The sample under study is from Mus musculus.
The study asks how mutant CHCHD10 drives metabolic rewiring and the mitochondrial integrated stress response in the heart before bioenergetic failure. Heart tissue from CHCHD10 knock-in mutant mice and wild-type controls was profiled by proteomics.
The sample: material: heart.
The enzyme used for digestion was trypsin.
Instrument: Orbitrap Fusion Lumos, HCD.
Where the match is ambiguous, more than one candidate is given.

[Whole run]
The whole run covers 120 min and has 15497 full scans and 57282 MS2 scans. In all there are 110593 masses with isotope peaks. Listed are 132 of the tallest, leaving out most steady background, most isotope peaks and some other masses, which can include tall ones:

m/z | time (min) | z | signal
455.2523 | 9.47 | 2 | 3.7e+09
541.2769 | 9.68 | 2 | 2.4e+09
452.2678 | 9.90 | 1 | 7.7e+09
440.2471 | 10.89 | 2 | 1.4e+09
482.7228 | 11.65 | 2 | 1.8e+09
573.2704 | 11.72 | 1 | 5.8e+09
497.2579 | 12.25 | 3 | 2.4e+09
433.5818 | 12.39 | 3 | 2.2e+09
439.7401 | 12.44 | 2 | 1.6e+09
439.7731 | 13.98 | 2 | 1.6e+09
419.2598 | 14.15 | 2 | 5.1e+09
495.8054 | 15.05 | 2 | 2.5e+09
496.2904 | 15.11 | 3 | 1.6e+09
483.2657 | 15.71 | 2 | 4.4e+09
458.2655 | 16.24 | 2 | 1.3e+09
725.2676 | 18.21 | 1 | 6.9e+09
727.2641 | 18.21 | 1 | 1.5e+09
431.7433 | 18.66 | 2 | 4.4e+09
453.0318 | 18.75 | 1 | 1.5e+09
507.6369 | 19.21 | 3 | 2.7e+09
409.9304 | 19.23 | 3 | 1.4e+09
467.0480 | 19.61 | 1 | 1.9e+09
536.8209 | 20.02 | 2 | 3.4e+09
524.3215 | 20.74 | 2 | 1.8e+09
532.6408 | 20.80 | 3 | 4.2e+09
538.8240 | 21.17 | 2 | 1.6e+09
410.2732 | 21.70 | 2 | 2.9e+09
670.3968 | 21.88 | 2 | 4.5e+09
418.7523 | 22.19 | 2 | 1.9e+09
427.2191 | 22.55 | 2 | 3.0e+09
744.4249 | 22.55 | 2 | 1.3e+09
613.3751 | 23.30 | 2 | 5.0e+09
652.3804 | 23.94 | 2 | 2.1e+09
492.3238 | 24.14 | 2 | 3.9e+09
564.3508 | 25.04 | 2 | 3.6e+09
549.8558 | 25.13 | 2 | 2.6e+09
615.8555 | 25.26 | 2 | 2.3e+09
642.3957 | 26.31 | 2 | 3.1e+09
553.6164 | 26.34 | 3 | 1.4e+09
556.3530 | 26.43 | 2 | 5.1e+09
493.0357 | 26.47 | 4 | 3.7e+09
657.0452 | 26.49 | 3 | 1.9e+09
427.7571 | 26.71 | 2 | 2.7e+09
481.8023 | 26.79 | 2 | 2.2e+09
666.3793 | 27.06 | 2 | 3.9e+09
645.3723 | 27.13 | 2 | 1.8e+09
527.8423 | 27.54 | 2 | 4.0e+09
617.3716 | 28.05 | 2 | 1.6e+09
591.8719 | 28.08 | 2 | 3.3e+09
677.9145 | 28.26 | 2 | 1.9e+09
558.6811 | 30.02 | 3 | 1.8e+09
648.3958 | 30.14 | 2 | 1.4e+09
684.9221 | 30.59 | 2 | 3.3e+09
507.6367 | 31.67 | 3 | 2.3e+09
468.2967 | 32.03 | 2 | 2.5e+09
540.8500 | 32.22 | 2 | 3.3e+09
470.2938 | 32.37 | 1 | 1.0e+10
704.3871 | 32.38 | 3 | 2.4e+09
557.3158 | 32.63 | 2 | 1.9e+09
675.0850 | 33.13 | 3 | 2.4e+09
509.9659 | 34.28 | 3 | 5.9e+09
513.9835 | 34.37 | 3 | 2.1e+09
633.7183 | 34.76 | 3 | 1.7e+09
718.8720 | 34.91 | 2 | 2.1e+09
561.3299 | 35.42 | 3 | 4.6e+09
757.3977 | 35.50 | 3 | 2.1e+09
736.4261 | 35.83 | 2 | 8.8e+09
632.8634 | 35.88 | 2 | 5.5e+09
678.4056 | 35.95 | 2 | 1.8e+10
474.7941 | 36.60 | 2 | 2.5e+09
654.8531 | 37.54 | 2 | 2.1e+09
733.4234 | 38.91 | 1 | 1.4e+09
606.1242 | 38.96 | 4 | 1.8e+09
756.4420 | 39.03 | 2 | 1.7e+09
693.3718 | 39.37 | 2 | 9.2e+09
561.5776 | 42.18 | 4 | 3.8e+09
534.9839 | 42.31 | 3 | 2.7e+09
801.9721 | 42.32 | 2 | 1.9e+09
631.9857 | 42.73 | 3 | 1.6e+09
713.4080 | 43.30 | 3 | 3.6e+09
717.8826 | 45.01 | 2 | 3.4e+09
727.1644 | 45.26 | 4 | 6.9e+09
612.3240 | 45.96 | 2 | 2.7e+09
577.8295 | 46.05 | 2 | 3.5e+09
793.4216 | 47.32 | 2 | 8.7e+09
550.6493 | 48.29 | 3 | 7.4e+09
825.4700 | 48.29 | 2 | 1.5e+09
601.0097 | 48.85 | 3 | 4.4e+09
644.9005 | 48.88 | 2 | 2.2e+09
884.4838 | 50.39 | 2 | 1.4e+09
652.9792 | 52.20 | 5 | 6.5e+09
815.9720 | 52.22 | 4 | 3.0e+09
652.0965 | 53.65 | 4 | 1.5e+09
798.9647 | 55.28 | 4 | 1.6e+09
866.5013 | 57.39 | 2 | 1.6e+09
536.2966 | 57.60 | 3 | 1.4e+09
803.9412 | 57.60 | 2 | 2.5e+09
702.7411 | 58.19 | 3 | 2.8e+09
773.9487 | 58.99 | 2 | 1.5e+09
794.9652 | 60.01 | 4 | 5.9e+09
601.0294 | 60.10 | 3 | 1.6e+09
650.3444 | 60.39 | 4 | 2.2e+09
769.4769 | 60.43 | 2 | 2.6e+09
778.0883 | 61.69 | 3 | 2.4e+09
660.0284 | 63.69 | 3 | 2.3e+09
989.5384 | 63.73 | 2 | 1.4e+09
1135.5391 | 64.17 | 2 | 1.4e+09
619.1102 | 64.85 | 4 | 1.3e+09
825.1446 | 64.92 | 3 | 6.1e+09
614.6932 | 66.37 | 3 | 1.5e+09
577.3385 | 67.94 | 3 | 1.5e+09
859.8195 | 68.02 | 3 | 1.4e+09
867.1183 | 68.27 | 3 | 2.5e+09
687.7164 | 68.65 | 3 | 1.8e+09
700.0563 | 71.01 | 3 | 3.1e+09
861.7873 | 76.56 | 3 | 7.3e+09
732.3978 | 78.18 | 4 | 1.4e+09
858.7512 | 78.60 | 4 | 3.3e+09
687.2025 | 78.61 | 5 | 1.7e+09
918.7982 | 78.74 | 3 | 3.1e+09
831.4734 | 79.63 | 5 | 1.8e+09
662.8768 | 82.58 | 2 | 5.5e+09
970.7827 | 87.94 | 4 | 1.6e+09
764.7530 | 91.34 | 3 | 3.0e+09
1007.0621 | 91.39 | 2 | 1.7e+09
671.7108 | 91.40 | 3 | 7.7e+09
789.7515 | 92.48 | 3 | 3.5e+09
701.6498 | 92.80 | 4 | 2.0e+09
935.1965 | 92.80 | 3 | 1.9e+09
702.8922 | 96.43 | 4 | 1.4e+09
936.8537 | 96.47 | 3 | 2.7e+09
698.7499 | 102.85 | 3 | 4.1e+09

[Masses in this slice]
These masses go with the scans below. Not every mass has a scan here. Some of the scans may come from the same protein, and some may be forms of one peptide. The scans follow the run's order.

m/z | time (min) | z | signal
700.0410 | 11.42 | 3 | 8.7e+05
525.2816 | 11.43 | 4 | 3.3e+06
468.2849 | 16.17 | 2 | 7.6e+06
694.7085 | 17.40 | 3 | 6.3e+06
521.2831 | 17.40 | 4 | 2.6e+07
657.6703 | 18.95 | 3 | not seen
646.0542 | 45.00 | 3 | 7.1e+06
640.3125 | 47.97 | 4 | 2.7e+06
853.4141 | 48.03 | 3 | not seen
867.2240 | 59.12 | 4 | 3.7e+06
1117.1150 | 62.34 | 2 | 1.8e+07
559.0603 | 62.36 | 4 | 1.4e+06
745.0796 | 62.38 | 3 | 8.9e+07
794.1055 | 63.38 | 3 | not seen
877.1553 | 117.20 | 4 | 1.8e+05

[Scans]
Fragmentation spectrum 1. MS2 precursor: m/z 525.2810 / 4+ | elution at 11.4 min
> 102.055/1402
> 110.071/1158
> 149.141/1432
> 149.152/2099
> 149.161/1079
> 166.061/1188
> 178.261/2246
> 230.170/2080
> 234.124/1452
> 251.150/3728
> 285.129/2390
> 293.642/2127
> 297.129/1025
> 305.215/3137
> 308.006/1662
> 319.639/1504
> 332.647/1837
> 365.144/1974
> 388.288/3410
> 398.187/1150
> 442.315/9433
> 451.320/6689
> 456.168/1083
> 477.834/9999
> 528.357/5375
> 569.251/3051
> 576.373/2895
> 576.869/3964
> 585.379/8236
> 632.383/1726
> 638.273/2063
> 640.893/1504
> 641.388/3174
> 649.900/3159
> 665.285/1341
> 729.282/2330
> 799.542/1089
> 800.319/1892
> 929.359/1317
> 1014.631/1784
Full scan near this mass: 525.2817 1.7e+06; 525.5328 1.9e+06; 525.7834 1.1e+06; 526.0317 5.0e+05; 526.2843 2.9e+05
ID: IHM[Oxidation]GNC[Carbamidomethyl]AENTAK[TMTpro]K[TMTpro] - very strong
From: Acetyl-CoA acetyltransferase, mitochondrial (Acat1, Q8QZT1)
Annotation:
> 102.055/1402 (imm E)
> 110.071/1158 (imm H)
> 149.141/1432 (n/a)
> 149.152/2099 (n/a)
> 149.161/1079 (n/a)
> 166.061/1188 (n/a)
> 178.261/2246 (n/a)
> 230.170/2080 (n/a)
> 234.124/1452 (n/a)
> 251.150/3728 (b2)
> 285.129/2390 (b5++)
> 293.642/2127 (n/a)
> 297.129/1025 (n/a)
> 305.215/3137 (cleaved tag)
> 308.006/1662 (n/a)
> 319.639/1504 (n/a)
> 332.647/1837 (n/a)
> 365.144/1974 (b6++)
> 388.288/3410 (n/a)
> 398.187/1150 (b3)
> 442.315/9433 (y2++)
> 451.320/6689 (y1)
> 456.168/1083 (int. HM[Oxidation]GN)
> 477.834/9999 (y3++)
> 528.357/5375 (y4++)
> 569.251/3051 (b5)
> 576.373/2895 (y5-H2O++)
> 576.869/3964 (y5-NH3++)
> 585.379/8236 (y5++)
> 632.383/1726 (n/a)
> 638.273/2063 (n/a)
> 640.893/1504 (y6-H2O++)
> 641.388/3174 (y6-NH3++)
> 649.900/3159 (y6++)
> 665.285/1341 (b6-CH4SO)
> 729.282/2330 (b6)
> 799.542/1089 (n/a)
> 800.319/1892 (b7)
> 929.359/1317 (b8)
> 1014.631/1784 (n/a)

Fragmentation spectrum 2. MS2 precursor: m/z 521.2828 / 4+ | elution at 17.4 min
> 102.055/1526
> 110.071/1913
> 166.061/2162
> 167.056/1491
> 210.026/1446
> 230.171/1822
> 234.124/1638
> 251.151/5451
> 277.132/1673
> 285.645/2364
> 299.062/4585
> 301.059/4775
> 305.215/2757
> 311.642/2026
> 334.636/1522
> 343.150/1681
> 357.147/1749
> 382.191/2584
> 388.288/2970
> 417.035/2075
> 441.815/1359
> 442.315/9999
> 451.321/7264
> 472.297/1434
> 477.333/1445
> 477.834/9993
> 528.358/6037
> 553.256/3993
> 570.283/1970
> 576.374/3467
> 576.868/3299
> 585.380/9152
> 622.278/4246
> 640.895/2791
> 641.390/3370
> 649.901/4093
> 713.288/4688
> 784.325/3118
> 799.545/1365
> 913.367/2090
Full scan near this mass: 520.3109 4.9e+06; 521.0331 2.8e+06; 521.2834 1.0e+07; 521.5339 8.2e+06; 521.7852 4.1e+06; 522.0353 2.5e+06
Against scan 1, the neutral mass is about 15.99 Da lighter. The peaks in common include that scan's b2, y1, y2++, y3++, y4++, y5++ and y6++. Moved by the same mass, divided by the ion's charge: scan 1's b3 to 382.191, b5 to 553.256, b5++ to 277.132, b6 to 713.288, b6++ to 357.147.
ID: IHMGNC[Carbamidomethyl]AENTAK[TMTpro]K[TMTpro] - very strong
From: Acetyl-CoA acetyltransferase, mitochondrial (Acat1, Q8QZT1)
Annotation:
> 102.055/1526 (imm E)
> 110.071/1913 (imm H)
> 166.061/2162 (n/a)
> 167.056/1491 (n/a)
> 210.026/1446 (n/a)
> 230.171/1822 (n/a)
> 234.124/1638 (n/a)
> 251.151/5451 (b2)
> 277.132/1673 (b5++)
> 285.645/2364 (n/a)
> 299.062/4585 (n/a)
> 301.059/4775 (n/a)
> 305.215/2757 (cleaved tag)
> 311.642/2026 (n/a)
> 334.636/1522 (n/a)
> 343.150/1681 (n/a)
> 357.147/1749 (b6++)
> 382.191/2584 (b3)
> 388.288/2970 (n/a)
> 417.035/2075 (n/a)
> 441.815/1359 (n/a)
> 442.315/9999 (y2++)
> 451.321/7264 (y1)
> 472.297/1434 (n/a)
> 477.333/1445 (n/a)
> 477.834/9993 (y3++)
> 528.358/6037 (y4++)
> 553.256/3993 (b5)
> 570.283/1970 (n/a)
> 576.374/3467 (y5-H2O++)
> 576.868/3299 (y5-NH3++)
> 585.380/9152 (y5++)
> 622.278/4246 (n/a)
> 640.895/2791 (y6-H2O++)
> 641.390/3370 (y6-NH3++)
> 649.901/4093 (y6++)
> 713.288/4688 (b6)
> 784.325/3118 (b7)
> 799.545/1365 (n/a)
> 913.367/2090 (b8)

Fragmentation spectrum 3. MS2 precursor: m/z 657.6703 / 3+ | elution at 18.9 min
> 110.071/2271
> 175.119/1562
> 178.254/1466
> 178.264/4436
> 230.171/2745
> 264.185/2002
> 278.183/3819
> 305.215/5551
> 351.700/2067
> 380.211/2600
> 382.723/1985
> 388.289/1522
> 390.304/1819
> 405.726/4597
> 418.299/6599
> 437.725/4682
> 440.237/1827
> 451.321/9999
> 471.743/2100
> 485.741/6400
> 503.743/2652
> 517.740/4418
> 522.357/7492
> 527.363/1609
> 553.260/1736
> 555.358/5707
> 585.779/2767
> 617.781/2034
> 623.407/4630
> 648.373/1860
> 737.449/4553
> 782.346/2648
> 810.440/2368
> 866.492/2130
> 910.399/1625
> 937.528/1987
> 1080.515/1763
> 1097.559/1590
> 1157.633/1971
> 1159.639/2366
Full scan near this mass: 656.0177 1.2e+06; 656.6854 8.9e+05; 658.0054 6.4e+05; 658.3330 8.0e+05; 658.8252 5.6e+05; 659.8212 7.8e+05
ID: [TMTpro]-IHM[Oxidation]GN[Deamidated]C[Carbamidomethyl]AENTAK[TMTpro] - very strong
From: Acetyl-CoA acetyltransferase, mitochondrial (Acat1, Q8QZT1)
Annotation:
> 110.071/2271 (imm H)
> 175.119/1562 (n/a)
> 178.254/1466 (n/a)
> 178.264/4436 (n/a)
> 230.171/2745 (n/a)
> 264.185/2002 (n/a)
> 278.183/3819 (b2++)
> 305.215/5551 (cleaved tag)
> 351.700/2067 (b3++)
> 380.211/2600 (b4++)
> 382.723/1985 (n/a)
> 388.289/1522 (n/a)
> 390.304/1819 (a1)
> 405.726/4597 (n/a)
> 418.299/6599 (b1)
> 437.725/4682 (b5++)
> 440.237/1827 (n/a)
> 451.321/9999 (y1)
> 471.743/2100 (n/a)
> 485.741/6400 (n/a)
> 503.743/2652 (n/a)
> 517.740/4418 (b6++)
> 522.357/7492 (y2)
> 527.363/1609 (a2)
> 553.260/1736 (b7++)
> 555.358/5707 (b2)
> 585.779/2767 (n/a)
> 617.781/2034 (b8++)
> 623.407/4630 (y3)
> 648.373/1860 (n/a)
> 737.449/4553 (y4)
> 782.346/2648 (n/a)
> 810.440/2368 (b5-CH4SO)
> 866.492/2130 (y5)
> 910.399/1625 (n/a)
> 937.528/1987 (y6)
> 1080.515/1763 (n/a)
> 1097.559/1590 (y7)
> 1157.633/1971 (n/a)
> 1159.639/2366 (n/a)

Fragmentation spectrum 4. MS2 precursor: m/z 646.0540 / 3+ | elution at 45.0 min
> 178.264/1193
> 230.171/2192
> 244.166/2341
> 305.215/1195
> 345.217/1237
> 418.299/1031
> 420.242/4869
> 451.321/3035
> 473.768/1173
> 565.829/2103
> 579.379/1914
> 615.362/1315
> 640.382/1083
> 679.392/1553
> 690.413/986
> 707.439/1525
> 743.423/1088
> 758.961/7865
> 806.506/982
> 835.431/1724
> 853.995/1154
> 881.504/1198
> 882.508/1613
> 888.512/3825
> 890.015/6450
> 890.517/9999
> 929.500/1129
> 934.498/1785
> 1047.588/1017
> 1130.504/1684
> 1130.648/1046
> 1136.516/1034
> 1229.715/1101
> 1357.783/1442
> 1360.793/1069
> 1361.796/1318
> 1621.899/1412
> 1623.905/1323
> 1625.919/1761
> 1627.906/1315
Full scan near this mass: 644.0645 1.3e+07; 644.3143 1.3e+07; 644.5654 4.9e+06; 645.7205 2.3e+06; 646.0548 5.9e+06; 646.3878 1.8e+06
ID: [TMTpro]-DLRQELAVQQK[TMTpro] - very strong
From: Nuclear distribution protein nudE homolog 1 (Nde1, Q9CZA6)
Annotation:
> 178.264/1193 (n/a)
> 230.171/2192 (n/a)
> 244.166/2341 (n/a)
> 305.215/1195 (cleaved tag)
> 345.217/1237 (b3++)
> 418.299/1031 (n/a)
> 420.242/4869 (b1)
> 451.321/3035 (y1)
> 473.768/1173 (b5++)
> 565.829/2103 (b7++)
> 579.379/1914 (y2)
> 615.362/1315 (b8++)
> 640.382/1083 (parent-NH3+++)
> 679.392/1553 (b9++)
> 690.413/986 (y3-NH3)
> 707.439/1525 (y3)
> 743.423/1088 (b10++)
> 758.961/7865 (y10++)
> 806.506/982 (y4)
> 835.431/1724 (n/a)
> 853.995/1154 (n/a)
> 881.504/1198 (n/a)
> 882.508/1613 (n/a)
> 888.512/3825 (n/a)
> 890.015/6450 (n/a)
> 890.517/9999 (n/a)
> 929.500/1129 (b5-NH3)
> 934.498/1785 (n/a)
> 1047.588/1017 (n/a)
> 1130.504/1684 (n/a)
> 1130.648/1046 (b7)
> 1136.516/1034 (n/a)
> 1229.715/1101 (b8)
> 1357.783/1442 (b9)
> 1360.793/1069 (n/a)
> 1361.796/1318 (n/a)
> 1621.899/1412 (n/a)
> 1623.905/1323 (n/a)
> 1625.919/1761 (n/a)
> 1627.906/1315 (n/a)

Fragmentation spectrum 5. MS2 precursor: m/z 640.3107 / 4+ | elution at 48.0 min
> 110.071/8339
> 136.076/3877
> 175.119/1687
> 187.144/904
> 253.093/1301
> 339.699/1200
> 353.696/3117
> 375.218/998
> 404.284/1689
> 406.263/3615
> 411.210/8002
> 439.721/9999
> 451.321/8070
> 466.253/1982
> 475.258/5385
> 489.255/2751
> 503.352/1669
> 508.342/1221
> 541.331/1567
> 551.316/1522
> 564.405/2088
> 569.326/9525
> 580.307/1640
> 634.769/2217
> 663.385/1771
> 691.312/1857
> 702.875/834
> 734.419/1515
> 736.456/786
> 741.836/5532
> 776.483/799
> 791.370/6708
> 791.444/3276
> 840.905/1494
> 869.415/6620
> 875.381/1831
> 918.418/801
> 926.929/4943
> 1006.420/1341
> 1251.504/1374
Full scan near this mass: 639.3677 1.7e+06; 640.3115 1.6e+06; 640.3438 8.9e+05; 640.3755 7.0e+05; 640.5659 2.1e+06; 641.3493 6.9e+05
ID: [TMTpro]-TYHDGVVTINMMC[Carbamidomethyl]AESNRR - very strong
From: Complement factor D (Cfd, P03953)
Annotation:
> 110.071/8339 (imm H)
> 136.076/3877 (imm Y)
> 175.119/1687 (y1)
> 187.144/904 (n/a)
> 253.093/1301 (int. HD)
> 339.699/1200 (n/a)
> 353.696/3117 (b3++)
> 375.218/998 (n/a)
> 404.284/1689 (n/a)
> 406.263/3615 (b1)
> 411.210/8002 (b4++)
> 439.721/9999 (b5++)
> 451.321/8070 (n/a)
> 466.253/1982 (n/a)
> 475.258/5385 (n/a)
> 489.255/2751 (b6++)
> 503.352/1669 (n/a)
> 508.342/1221 (n/a)
> 541.331/1567 (a2)
> 551.316/1522 (b2-H2O)
> 564.405/2088 (n/a)
> 569.326/9525 (b2)
> 580.307/1640 (b8-H2O++)
> 634.769/2217 (y10++)
> 663.385/1771 (n/a)
> 691.312/1857 (y11++)
> 702.875/834 (b10++)
> 734.419/1515 (n/a)
> 736.456/786 (n/a)
> 741.836/5532 (y12++)
> 776.483/799 (n/a)
> 791.370/6708 (y13++)
> 791.444/3276 (n/a)
> 840.905/1494 (y14++)
> 869.415/6620 (y15++)
> 875.381/1831 (y7-NH3)
> 918.418/801 (y16-NH3++)
> 926.929/4943 (y16++)
> 1006.420/1341 (y8-NH3)
> 1251.504/1374 (y10-NH3)

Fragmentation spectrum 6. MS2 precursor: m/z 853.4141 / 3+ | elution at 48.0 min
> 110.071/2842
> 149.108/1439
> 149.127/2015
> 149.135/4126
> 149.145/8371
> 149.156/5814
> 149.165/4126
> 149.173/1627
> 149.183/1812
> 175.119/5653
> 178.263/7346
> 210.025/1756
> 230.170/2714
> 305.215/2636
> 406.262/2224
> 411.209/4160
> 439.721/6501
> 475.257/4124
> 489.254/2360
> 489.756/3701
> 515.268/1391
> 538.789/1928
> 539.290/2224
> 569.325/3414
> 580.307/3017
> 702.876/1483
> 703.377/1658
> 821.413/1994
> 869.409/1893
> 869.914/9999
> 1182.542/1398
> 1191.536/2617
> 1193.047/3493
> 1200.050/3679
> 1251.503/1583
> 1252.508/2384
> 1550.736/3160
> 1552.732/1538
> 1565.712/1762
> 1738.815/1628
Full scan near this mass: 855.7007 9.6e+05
Same neutral mass as scan 5, in a different charge state and at about the same time. Recurring here: scan 5's b1, b2, b4++, b5++, b6++, b10++, y1 and y15++.
ID: [TMTpro]-TYHDGVVTINMMC[Carbamidomethyl]AESNRR - strong
From: Complement factor D (Cfd, P03953)
Annotation:
> 110.071/2842 (imm H)
> 149.108/1439 (n/a)
> 149.127/2015 (n/a)
> 149.135/4126 (n/a)
> 149.145/8371 (n/a)
> 149.156/5814 (n/a)
> 149.165/4126 (n/a)
> 149.173/1627 (n/a)
> 149.183/1812 (n/a)
> 175.119/5653 (y1)
> 178.263/7346 (n/a)
> 210.025/1756 (n/a)
> 230.170/2714 (n/a)
> 305.215/2636 (cleaved tag)
> 406.262/2224 (b1)
> 411.209/4160 (b4++)
> 439.721/6501 (b5++)
> 475.257/4124 (n/a)
> 489.254/2360 (b6++)
> 489.756/3701 (n/a)
> 515.268/1391 (y4-NH3)
> 538.789/1928 (b7++)
> 539.290/2224 (b7++ 13C)
> 569.325/3414 (b2)
> 580.307/3017 (b8-H2O++)
> 702.876/1483 (b10++)
> 703.377/1658 (b10++ 13C)
> 821.413/1994 (b4)
> 869.409/1893 (y15++)
> 869.914/9999 (n/a)
> 1182.542/1398 (n/a)
> 1191.536/2617 (n/a)
> 1193.047/3493 (n/a)
> 1200.050/3679 (n/a)
> 1251.503/1583 (y10-NH3)
> 1252.508/2384 (y10-NH3 13C)
> 1550.736/3160 (n/a)
> 1552.732/1538 (n/a)
> 1565.712/1762 (n/a)
> 1738.815/1628 (n/a)

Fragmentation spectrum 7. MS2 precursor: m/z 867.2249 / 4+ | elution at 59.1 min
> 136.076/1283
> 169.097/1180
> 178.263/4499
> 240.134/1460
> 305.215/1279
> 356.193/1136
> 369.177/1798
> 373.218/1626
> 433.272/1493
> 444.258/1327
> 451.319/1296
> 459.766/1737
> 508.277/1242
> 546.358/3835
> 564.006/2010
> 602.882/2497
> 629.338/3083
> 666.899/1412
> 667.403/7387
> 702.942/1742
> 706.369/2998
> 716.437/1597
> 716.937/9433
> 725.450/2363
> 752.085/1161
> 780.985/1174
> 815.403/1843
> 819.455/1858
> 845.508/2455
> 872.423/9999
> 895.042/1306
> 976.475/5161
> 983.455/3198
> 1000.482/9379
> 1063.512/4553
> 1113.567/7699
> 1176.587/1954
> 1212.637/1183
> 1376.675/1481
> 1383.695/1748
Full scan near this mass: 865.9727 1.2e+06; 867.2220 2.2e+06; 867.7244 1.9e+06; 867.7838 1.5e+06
ID: AGIPK[TMTpro]EEVK[TMTpro]EVYMGNVIQGGEGQAPTR - strong
From: Acetyl-CoA acetyltransferase, mitochondrial (Acat1, Q8QZT1)
Annotation:
> 136.076/1283 (imm Y)
> 169.097/1180 (int. AP)
> 178.263/4499 (n/a)
> 240.134/1460 (n/a)
> 305.215/1279 (cleaved tag)
> 356.193/1136 (y3-NH3)
> 369.177/1798 (n/a)
> 373.218/1626 (y3)
> 433.272/1493 (n/a)
> 444.258/1327 (y4)
> 451.319/1296 (n/a)
> 459.766/1737 (n/a)
> 508.277/1242 (n/a)
> 546.358/3835 (n/a)
> 564.006/2010 (b10+++)
> 602.882/2497 (n/a)
> 629.338/3083 (y6)
> 666.899/1412 (n/a)
> 667.403/7387 (n/a)
> 702.942/1742 (n/a)
> 706.369/2998 (n/a)
> 716.437/1597 (n/a)
> 716.937/9433 (n/a)
> 725.450/2363 (n/a)
> 752.085/1161 (b15+++)
> 780.985/1174 (b9++)
> 815.403/1843 (y8)
> 819.455/1858 (n/a)
> 845.508/2455 (b10++)
> 872.423/9999 (y9)
> 895.042/1306 (b11++)
> 976.475/5161 (n/a)
> 983.455/3198 (y10-NH3)
> 1000.482/9379 (y10)
> 1063.512/4553 (n/a)
> 1113.567/7699 (y11)
> 1176.587/1954 (n/a)
> 1212.637/1183 (y12)
> 1376.675/1481 (n/a)
> 1383.695/1748 (y14)

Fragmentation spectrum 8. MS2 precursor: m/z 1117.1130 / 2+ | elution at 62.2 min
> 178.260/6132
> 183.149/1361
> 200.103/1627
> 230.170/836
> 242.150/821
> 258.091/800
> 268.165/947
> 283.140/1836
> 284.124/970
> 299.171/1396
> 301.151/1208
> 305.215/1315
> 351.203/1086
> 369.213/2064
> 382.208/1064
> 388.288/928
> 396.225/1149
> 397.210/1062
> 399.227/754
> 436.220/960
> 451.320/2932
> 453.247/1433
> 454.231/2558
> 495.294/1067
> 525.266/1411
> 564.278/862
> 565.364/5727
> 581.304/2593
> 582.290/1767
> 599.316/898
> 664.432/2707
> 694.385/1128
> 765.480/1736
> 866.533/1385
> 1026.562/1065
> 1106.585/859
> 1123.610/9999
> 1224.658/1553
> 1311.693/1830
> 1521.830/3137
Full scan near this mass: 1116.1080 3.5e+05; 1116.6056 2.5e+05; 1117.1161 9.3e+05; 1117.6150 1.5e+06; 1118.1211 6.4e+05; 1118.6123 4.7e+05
ID: QATLGAGLPISTPC[Carbamidomethyl]TTVNK[TMTpro] - very strong
From: Acetyl-CoA acetyltransferase, mitochondrial (Acat1, Q8QZT1)
Annotation:
> 178.260/6132 (n/a)
> 183.149/1361 (n/a)
> 200.103/1627 (b2)
> 230.170/836 (n/a)
> 242.150/821 (int. LGA)
> 258.091/800 (int. PC[Carbamidomethyl])
> 268.165/947 (int. GLP)
> 283.140/1836 (b3-H2O)
> 284.124/970 (b3-NH3)
> 299.171/1396 (int. LGAG)
> 301.151/1208 (b3)
> 305.215/1315 (cleaved tag)
> 351.203/1086 (n/a)
> 369.213/2064 (n/a)
> 382.208/1064 (n/a)
> 388.288/928 (n/a)
> 396.225/1149 (b4-H2O)
> 397.210/1062 (b4-NH3)
> 399.227/754 (int. PIST)
> 436.220/960 (n/a)
> 451.320/2932 (y1)
> 453.247/1433 (b5-H2O)
> 454.231/2558 (b5-NH3)
> 495.294/1067 (n/a)
> 525.266/1411 (b6-NH3)
> 564.278/862 (n/a)
> 565.364/5727 (y2)
> 581.304/2593 (b7-H2O)
> 582.290/1767 (b7-NH3)
> 599.316/898 (b7)
> 664.432/2707 (y3)
> 694.385/1128 (b8-H2O)
> 765.480/1736 (y4)
> 866.533/1385 (y5)
> 1026.562/1065 (y6)
> 1106.585/859 (y7-NH3)
> 1123.610/9999 (y7)
> 1224.658/1553 (y8)
> 1311.693/1830 (y9)
> 1521.830/3137 (y11)

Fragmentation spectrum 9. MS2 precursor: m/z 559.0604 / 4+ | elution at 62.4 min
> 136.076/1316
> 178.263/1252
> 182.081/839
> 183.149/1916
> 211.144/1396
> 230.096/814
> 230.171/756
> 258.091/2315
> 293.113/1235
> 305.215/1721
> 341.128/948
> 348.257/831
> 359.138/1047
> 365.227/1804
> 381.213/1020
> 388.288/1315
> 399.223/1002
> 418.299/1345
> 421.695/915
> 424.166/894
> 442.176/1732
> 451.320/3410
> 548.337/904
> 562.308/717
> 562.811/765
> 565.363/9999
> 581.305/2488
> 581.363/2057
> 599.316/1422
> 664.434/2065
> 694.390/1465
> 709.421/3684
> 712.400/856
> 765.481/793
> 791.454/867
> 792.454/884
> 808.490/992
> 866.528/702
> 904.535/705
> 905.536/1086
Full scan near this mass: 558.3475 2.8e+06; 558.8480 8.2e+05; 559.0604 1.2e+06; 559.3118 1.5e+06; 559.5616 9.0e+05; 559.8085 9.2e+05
Same neutral mass as scan 8, in a different charge state and at about the same time. The peaks in common include that scan's b7, y1, y2, y3, y4 and y5.
ID: QATLGAGLPISTPC[Carbamidomethyl]TTVNK[TMTpro] - strong
From: Acetyl-CoA acetyltransferase, mitochondrial (Acat1, Q8QZT1)
Annotation:
> 136.076/1316 (n/a)
> 178.263/1252 (n/a)
> 182.081/839 (n/a)
> 183.149/1916 (int. LP-CO)
> 211.144/1396 (int. LP)
> 230.096/814 (int. PC[Carbamidomethyl]-CO)
> 230.171/756 (n/a)
> 258.091/2315 (int. PC[Carbamidomethyl])
> 293.113/1235 (n/a)
> 305.215/1721 (cleaved tag)
> 341.128/948 (int. TPC[Carbamidomethyl]-H2O)
> 348.257/831 (n/a)
> 359.138/1047 (int. TPC[Carbamidomethyl])
> 365.227/1804 (n/a)
> 381.213/1020 (n/a)
> 388.288/1315 (n/a)
> 399.223/1002 (int. PIST)
> 418.299/1345 (n/a)
> 421.695/915 (n/a)
> 424.166/894 (n/a)
> 442.176/1732 (n/a)
> 451.320/3410 (y1)
> 548.337/904 (y2-NH3)
> 562.308/717 (y7++)
> 562.811/765 (y7++ 13C)
> 565.363/9999 (y2)
> 581.305/2488 (b7-H2O)
> 581.363/2057 (n/a)
> 599.316/1422 (b7)
> 664.434/2065 (y3)
> 694.390/1465 (b8-H2O)
> 709.421/3684 (n/a)
> 712.400/856 (b8)
> 765.481/793 (y4)
> 791.454/867 (n/a)
> 792.454/884 (n/a)
> 808.490/992 (n/a)
> 866.528/702 (y5)
> 904.535/705 (n/a)
> 905.536/1086 (n/a)

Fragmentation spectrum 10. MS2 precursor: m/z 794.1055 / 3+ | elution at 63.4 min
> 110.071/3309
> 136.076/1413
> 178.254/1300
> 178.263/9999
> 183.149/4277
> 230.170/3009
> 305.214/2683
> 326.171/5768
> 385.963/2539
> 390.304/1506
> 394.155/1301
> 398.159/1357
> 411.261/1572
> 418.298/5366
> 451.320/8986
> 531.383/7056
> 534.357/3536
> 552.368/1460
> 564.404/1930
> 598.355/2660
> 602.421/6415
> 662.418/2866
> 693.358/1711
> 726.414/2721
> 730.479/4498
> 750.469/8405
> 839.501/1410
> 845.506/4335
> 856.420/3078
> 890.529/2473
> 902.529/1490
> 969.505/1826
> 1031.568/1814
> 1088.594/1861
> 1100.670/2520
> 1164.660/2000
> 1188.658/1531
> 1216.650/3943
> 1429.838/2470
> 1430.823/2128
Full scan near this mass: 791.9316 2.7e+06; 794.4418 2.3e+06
ID: [TMTpro]-ILAQDGEGQPIDIQM[Oxidation]K[TMTpro] - very strong
From: Filamin-B (Flnb, Q80X90)
Annotation:
> 110.071/3309 (n/a)
> 136.076/1413 (n/a)
> 178.254/1300 (n/a)
> 178.263/9999 (n/a)
> 183.149/4277 (n/a)
> 230.170/3009 (n/a)
> 305.214/2683 (cleaved tag)
> 326.171/5768 (int. PID)
> 385.963/2539 (n/a)
> 390.304/1506 (a1)
> 394.155/1301 (n/a)
> 398.159/1357 (n/a)
> 411.261/1572 (n/a)
> 418.298/5366 (b1)
> 451.320/8986 (y1)
> 531.383/7056 (b2)
> 534.357/3536 (y2-CH4SO)
> 552.368/1460 (n/a)
> 564.404/1930 (n/a)
> 598.355/2660 (y2)
> 602.421/6415 (b3)
> 662.418/2866 (y3-CH4SO)
> 693.358/1711 (n/a)
> 726.414/2721 (y3)
> 730.479/4498 (b4)
> 750.469/8405 (n/a)
> 839.501/1410 (y4)
> 845.506/4335 (b5)
> 856.420/3078 (n/a)
> 890.529/2473 (y5-CH4SO)
> 902.529/1490 (b6)
> 969.505/1826 (n/a)
> 1031.568/1814 (b7)
> 1088.594/1861 (b8)
> 1100.670/2520 (y7-CH4SO)
> 1164.660/2000 (y7)
> 1188.658/1531 (a9)
> 1216.650/3943 (b9)
> 1429.838/2470 (n/a)
> 1430.823/2128 (n/a)

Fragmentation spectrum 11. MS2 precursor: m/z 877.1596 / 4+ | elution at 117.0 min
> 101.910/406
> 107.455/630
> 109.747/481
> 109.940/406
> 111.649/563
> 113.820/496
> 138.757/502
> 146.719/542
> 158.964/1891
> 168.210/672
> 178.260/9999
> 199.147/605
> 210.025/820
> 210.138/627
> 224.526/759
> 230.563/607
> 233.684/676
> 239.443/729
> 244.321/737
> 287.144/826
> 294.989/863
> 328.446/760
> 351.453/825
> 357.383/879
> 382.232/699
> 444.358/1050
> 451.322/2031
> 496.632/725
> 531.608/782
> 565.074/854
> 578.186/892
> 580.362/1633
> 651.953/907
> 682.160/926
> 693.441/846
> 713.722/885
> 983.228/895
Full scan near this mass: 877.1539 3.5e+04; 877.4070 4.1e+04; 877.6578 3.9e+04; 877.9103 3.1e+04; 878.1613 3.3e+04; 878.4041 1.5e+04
ID: no confident match

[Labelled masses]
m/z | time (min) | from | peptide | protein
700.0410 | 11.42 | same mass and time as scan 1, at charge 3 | IHM[Oxidation]GNC[Carbamidomethyl]AENTAK[TMTpro]K[TMTpro] | Acat1
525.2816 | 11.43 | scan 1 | IHM[Oxidation]GNC[Carbamidomethyl]AENTAK[TMTpro]K[TMTpro] | Acat1
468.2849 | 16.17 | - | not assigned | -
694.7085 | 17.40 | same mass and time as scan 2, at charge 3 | IHMGNC[Carbamidomethyl]AENTAK[TMTpro]K[TMTpro] | Acat1
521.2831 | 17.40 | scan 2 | IHMGNC[Carbamidomethyl]AENTAK[TMTpro]K[TMTpro] | Acat1
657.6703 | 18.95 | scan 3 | [TMTpro]-IHM[Oxidation]GN[Deamidated]C[Carbamidomethyl]AENTAK[TMTpro] | Acat1
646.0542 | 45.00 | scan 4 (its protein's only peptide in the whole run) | [TMTpro]-DLRQELAVQQK[TMTpro] | Nde1 (rests on one peptide)
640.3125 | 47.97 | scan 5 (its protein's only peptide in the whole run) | [TMTpro]-TYHDGVVTINMMC[Carbamidomethyl]AESNRR | Cfd (rests on one peptide)
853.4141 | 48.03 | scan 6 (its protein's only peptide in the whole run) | [TMTpro]-TYHDGVVTINMMC[Carbamidomethyl]AESNRR | Cfd (rests on one peptide)
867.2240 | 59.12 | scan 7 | AGIPK[TMTpro]EEVK[TMTpro]EVYMGNVIQGGEGQAPTR | Acat1
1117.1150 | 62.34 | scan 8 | QATLGAGLPISTPC[Carbamidomethyl]TTVNK[TMTpro] | Acat1
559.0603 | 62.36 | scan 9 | QATLGAGLPISTPC[Carbamidomethyl]TTVNK[TMTpro] | Acat1
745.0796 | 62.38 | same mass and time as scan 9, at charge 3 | QATLGAGLPISTPC[Carbamidomethyl]TTVNK[TMTpro] | Acat1
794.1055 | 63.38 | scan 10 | [TMTpro]-ILAQDGEGQPIDIQM[Oxidation]K[TMTpro] | Flnb
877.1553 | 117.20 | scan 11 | not assigned | -

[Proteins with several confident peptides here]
- Scans 1, 2, 3, 7, 8 and 9: 4 peptides of Acetyl-CoA acetyltransferase, mitochondrial (Acat1, Q8QZT1). These scans cover residues 76-121 and 188-200 of its 424 residues.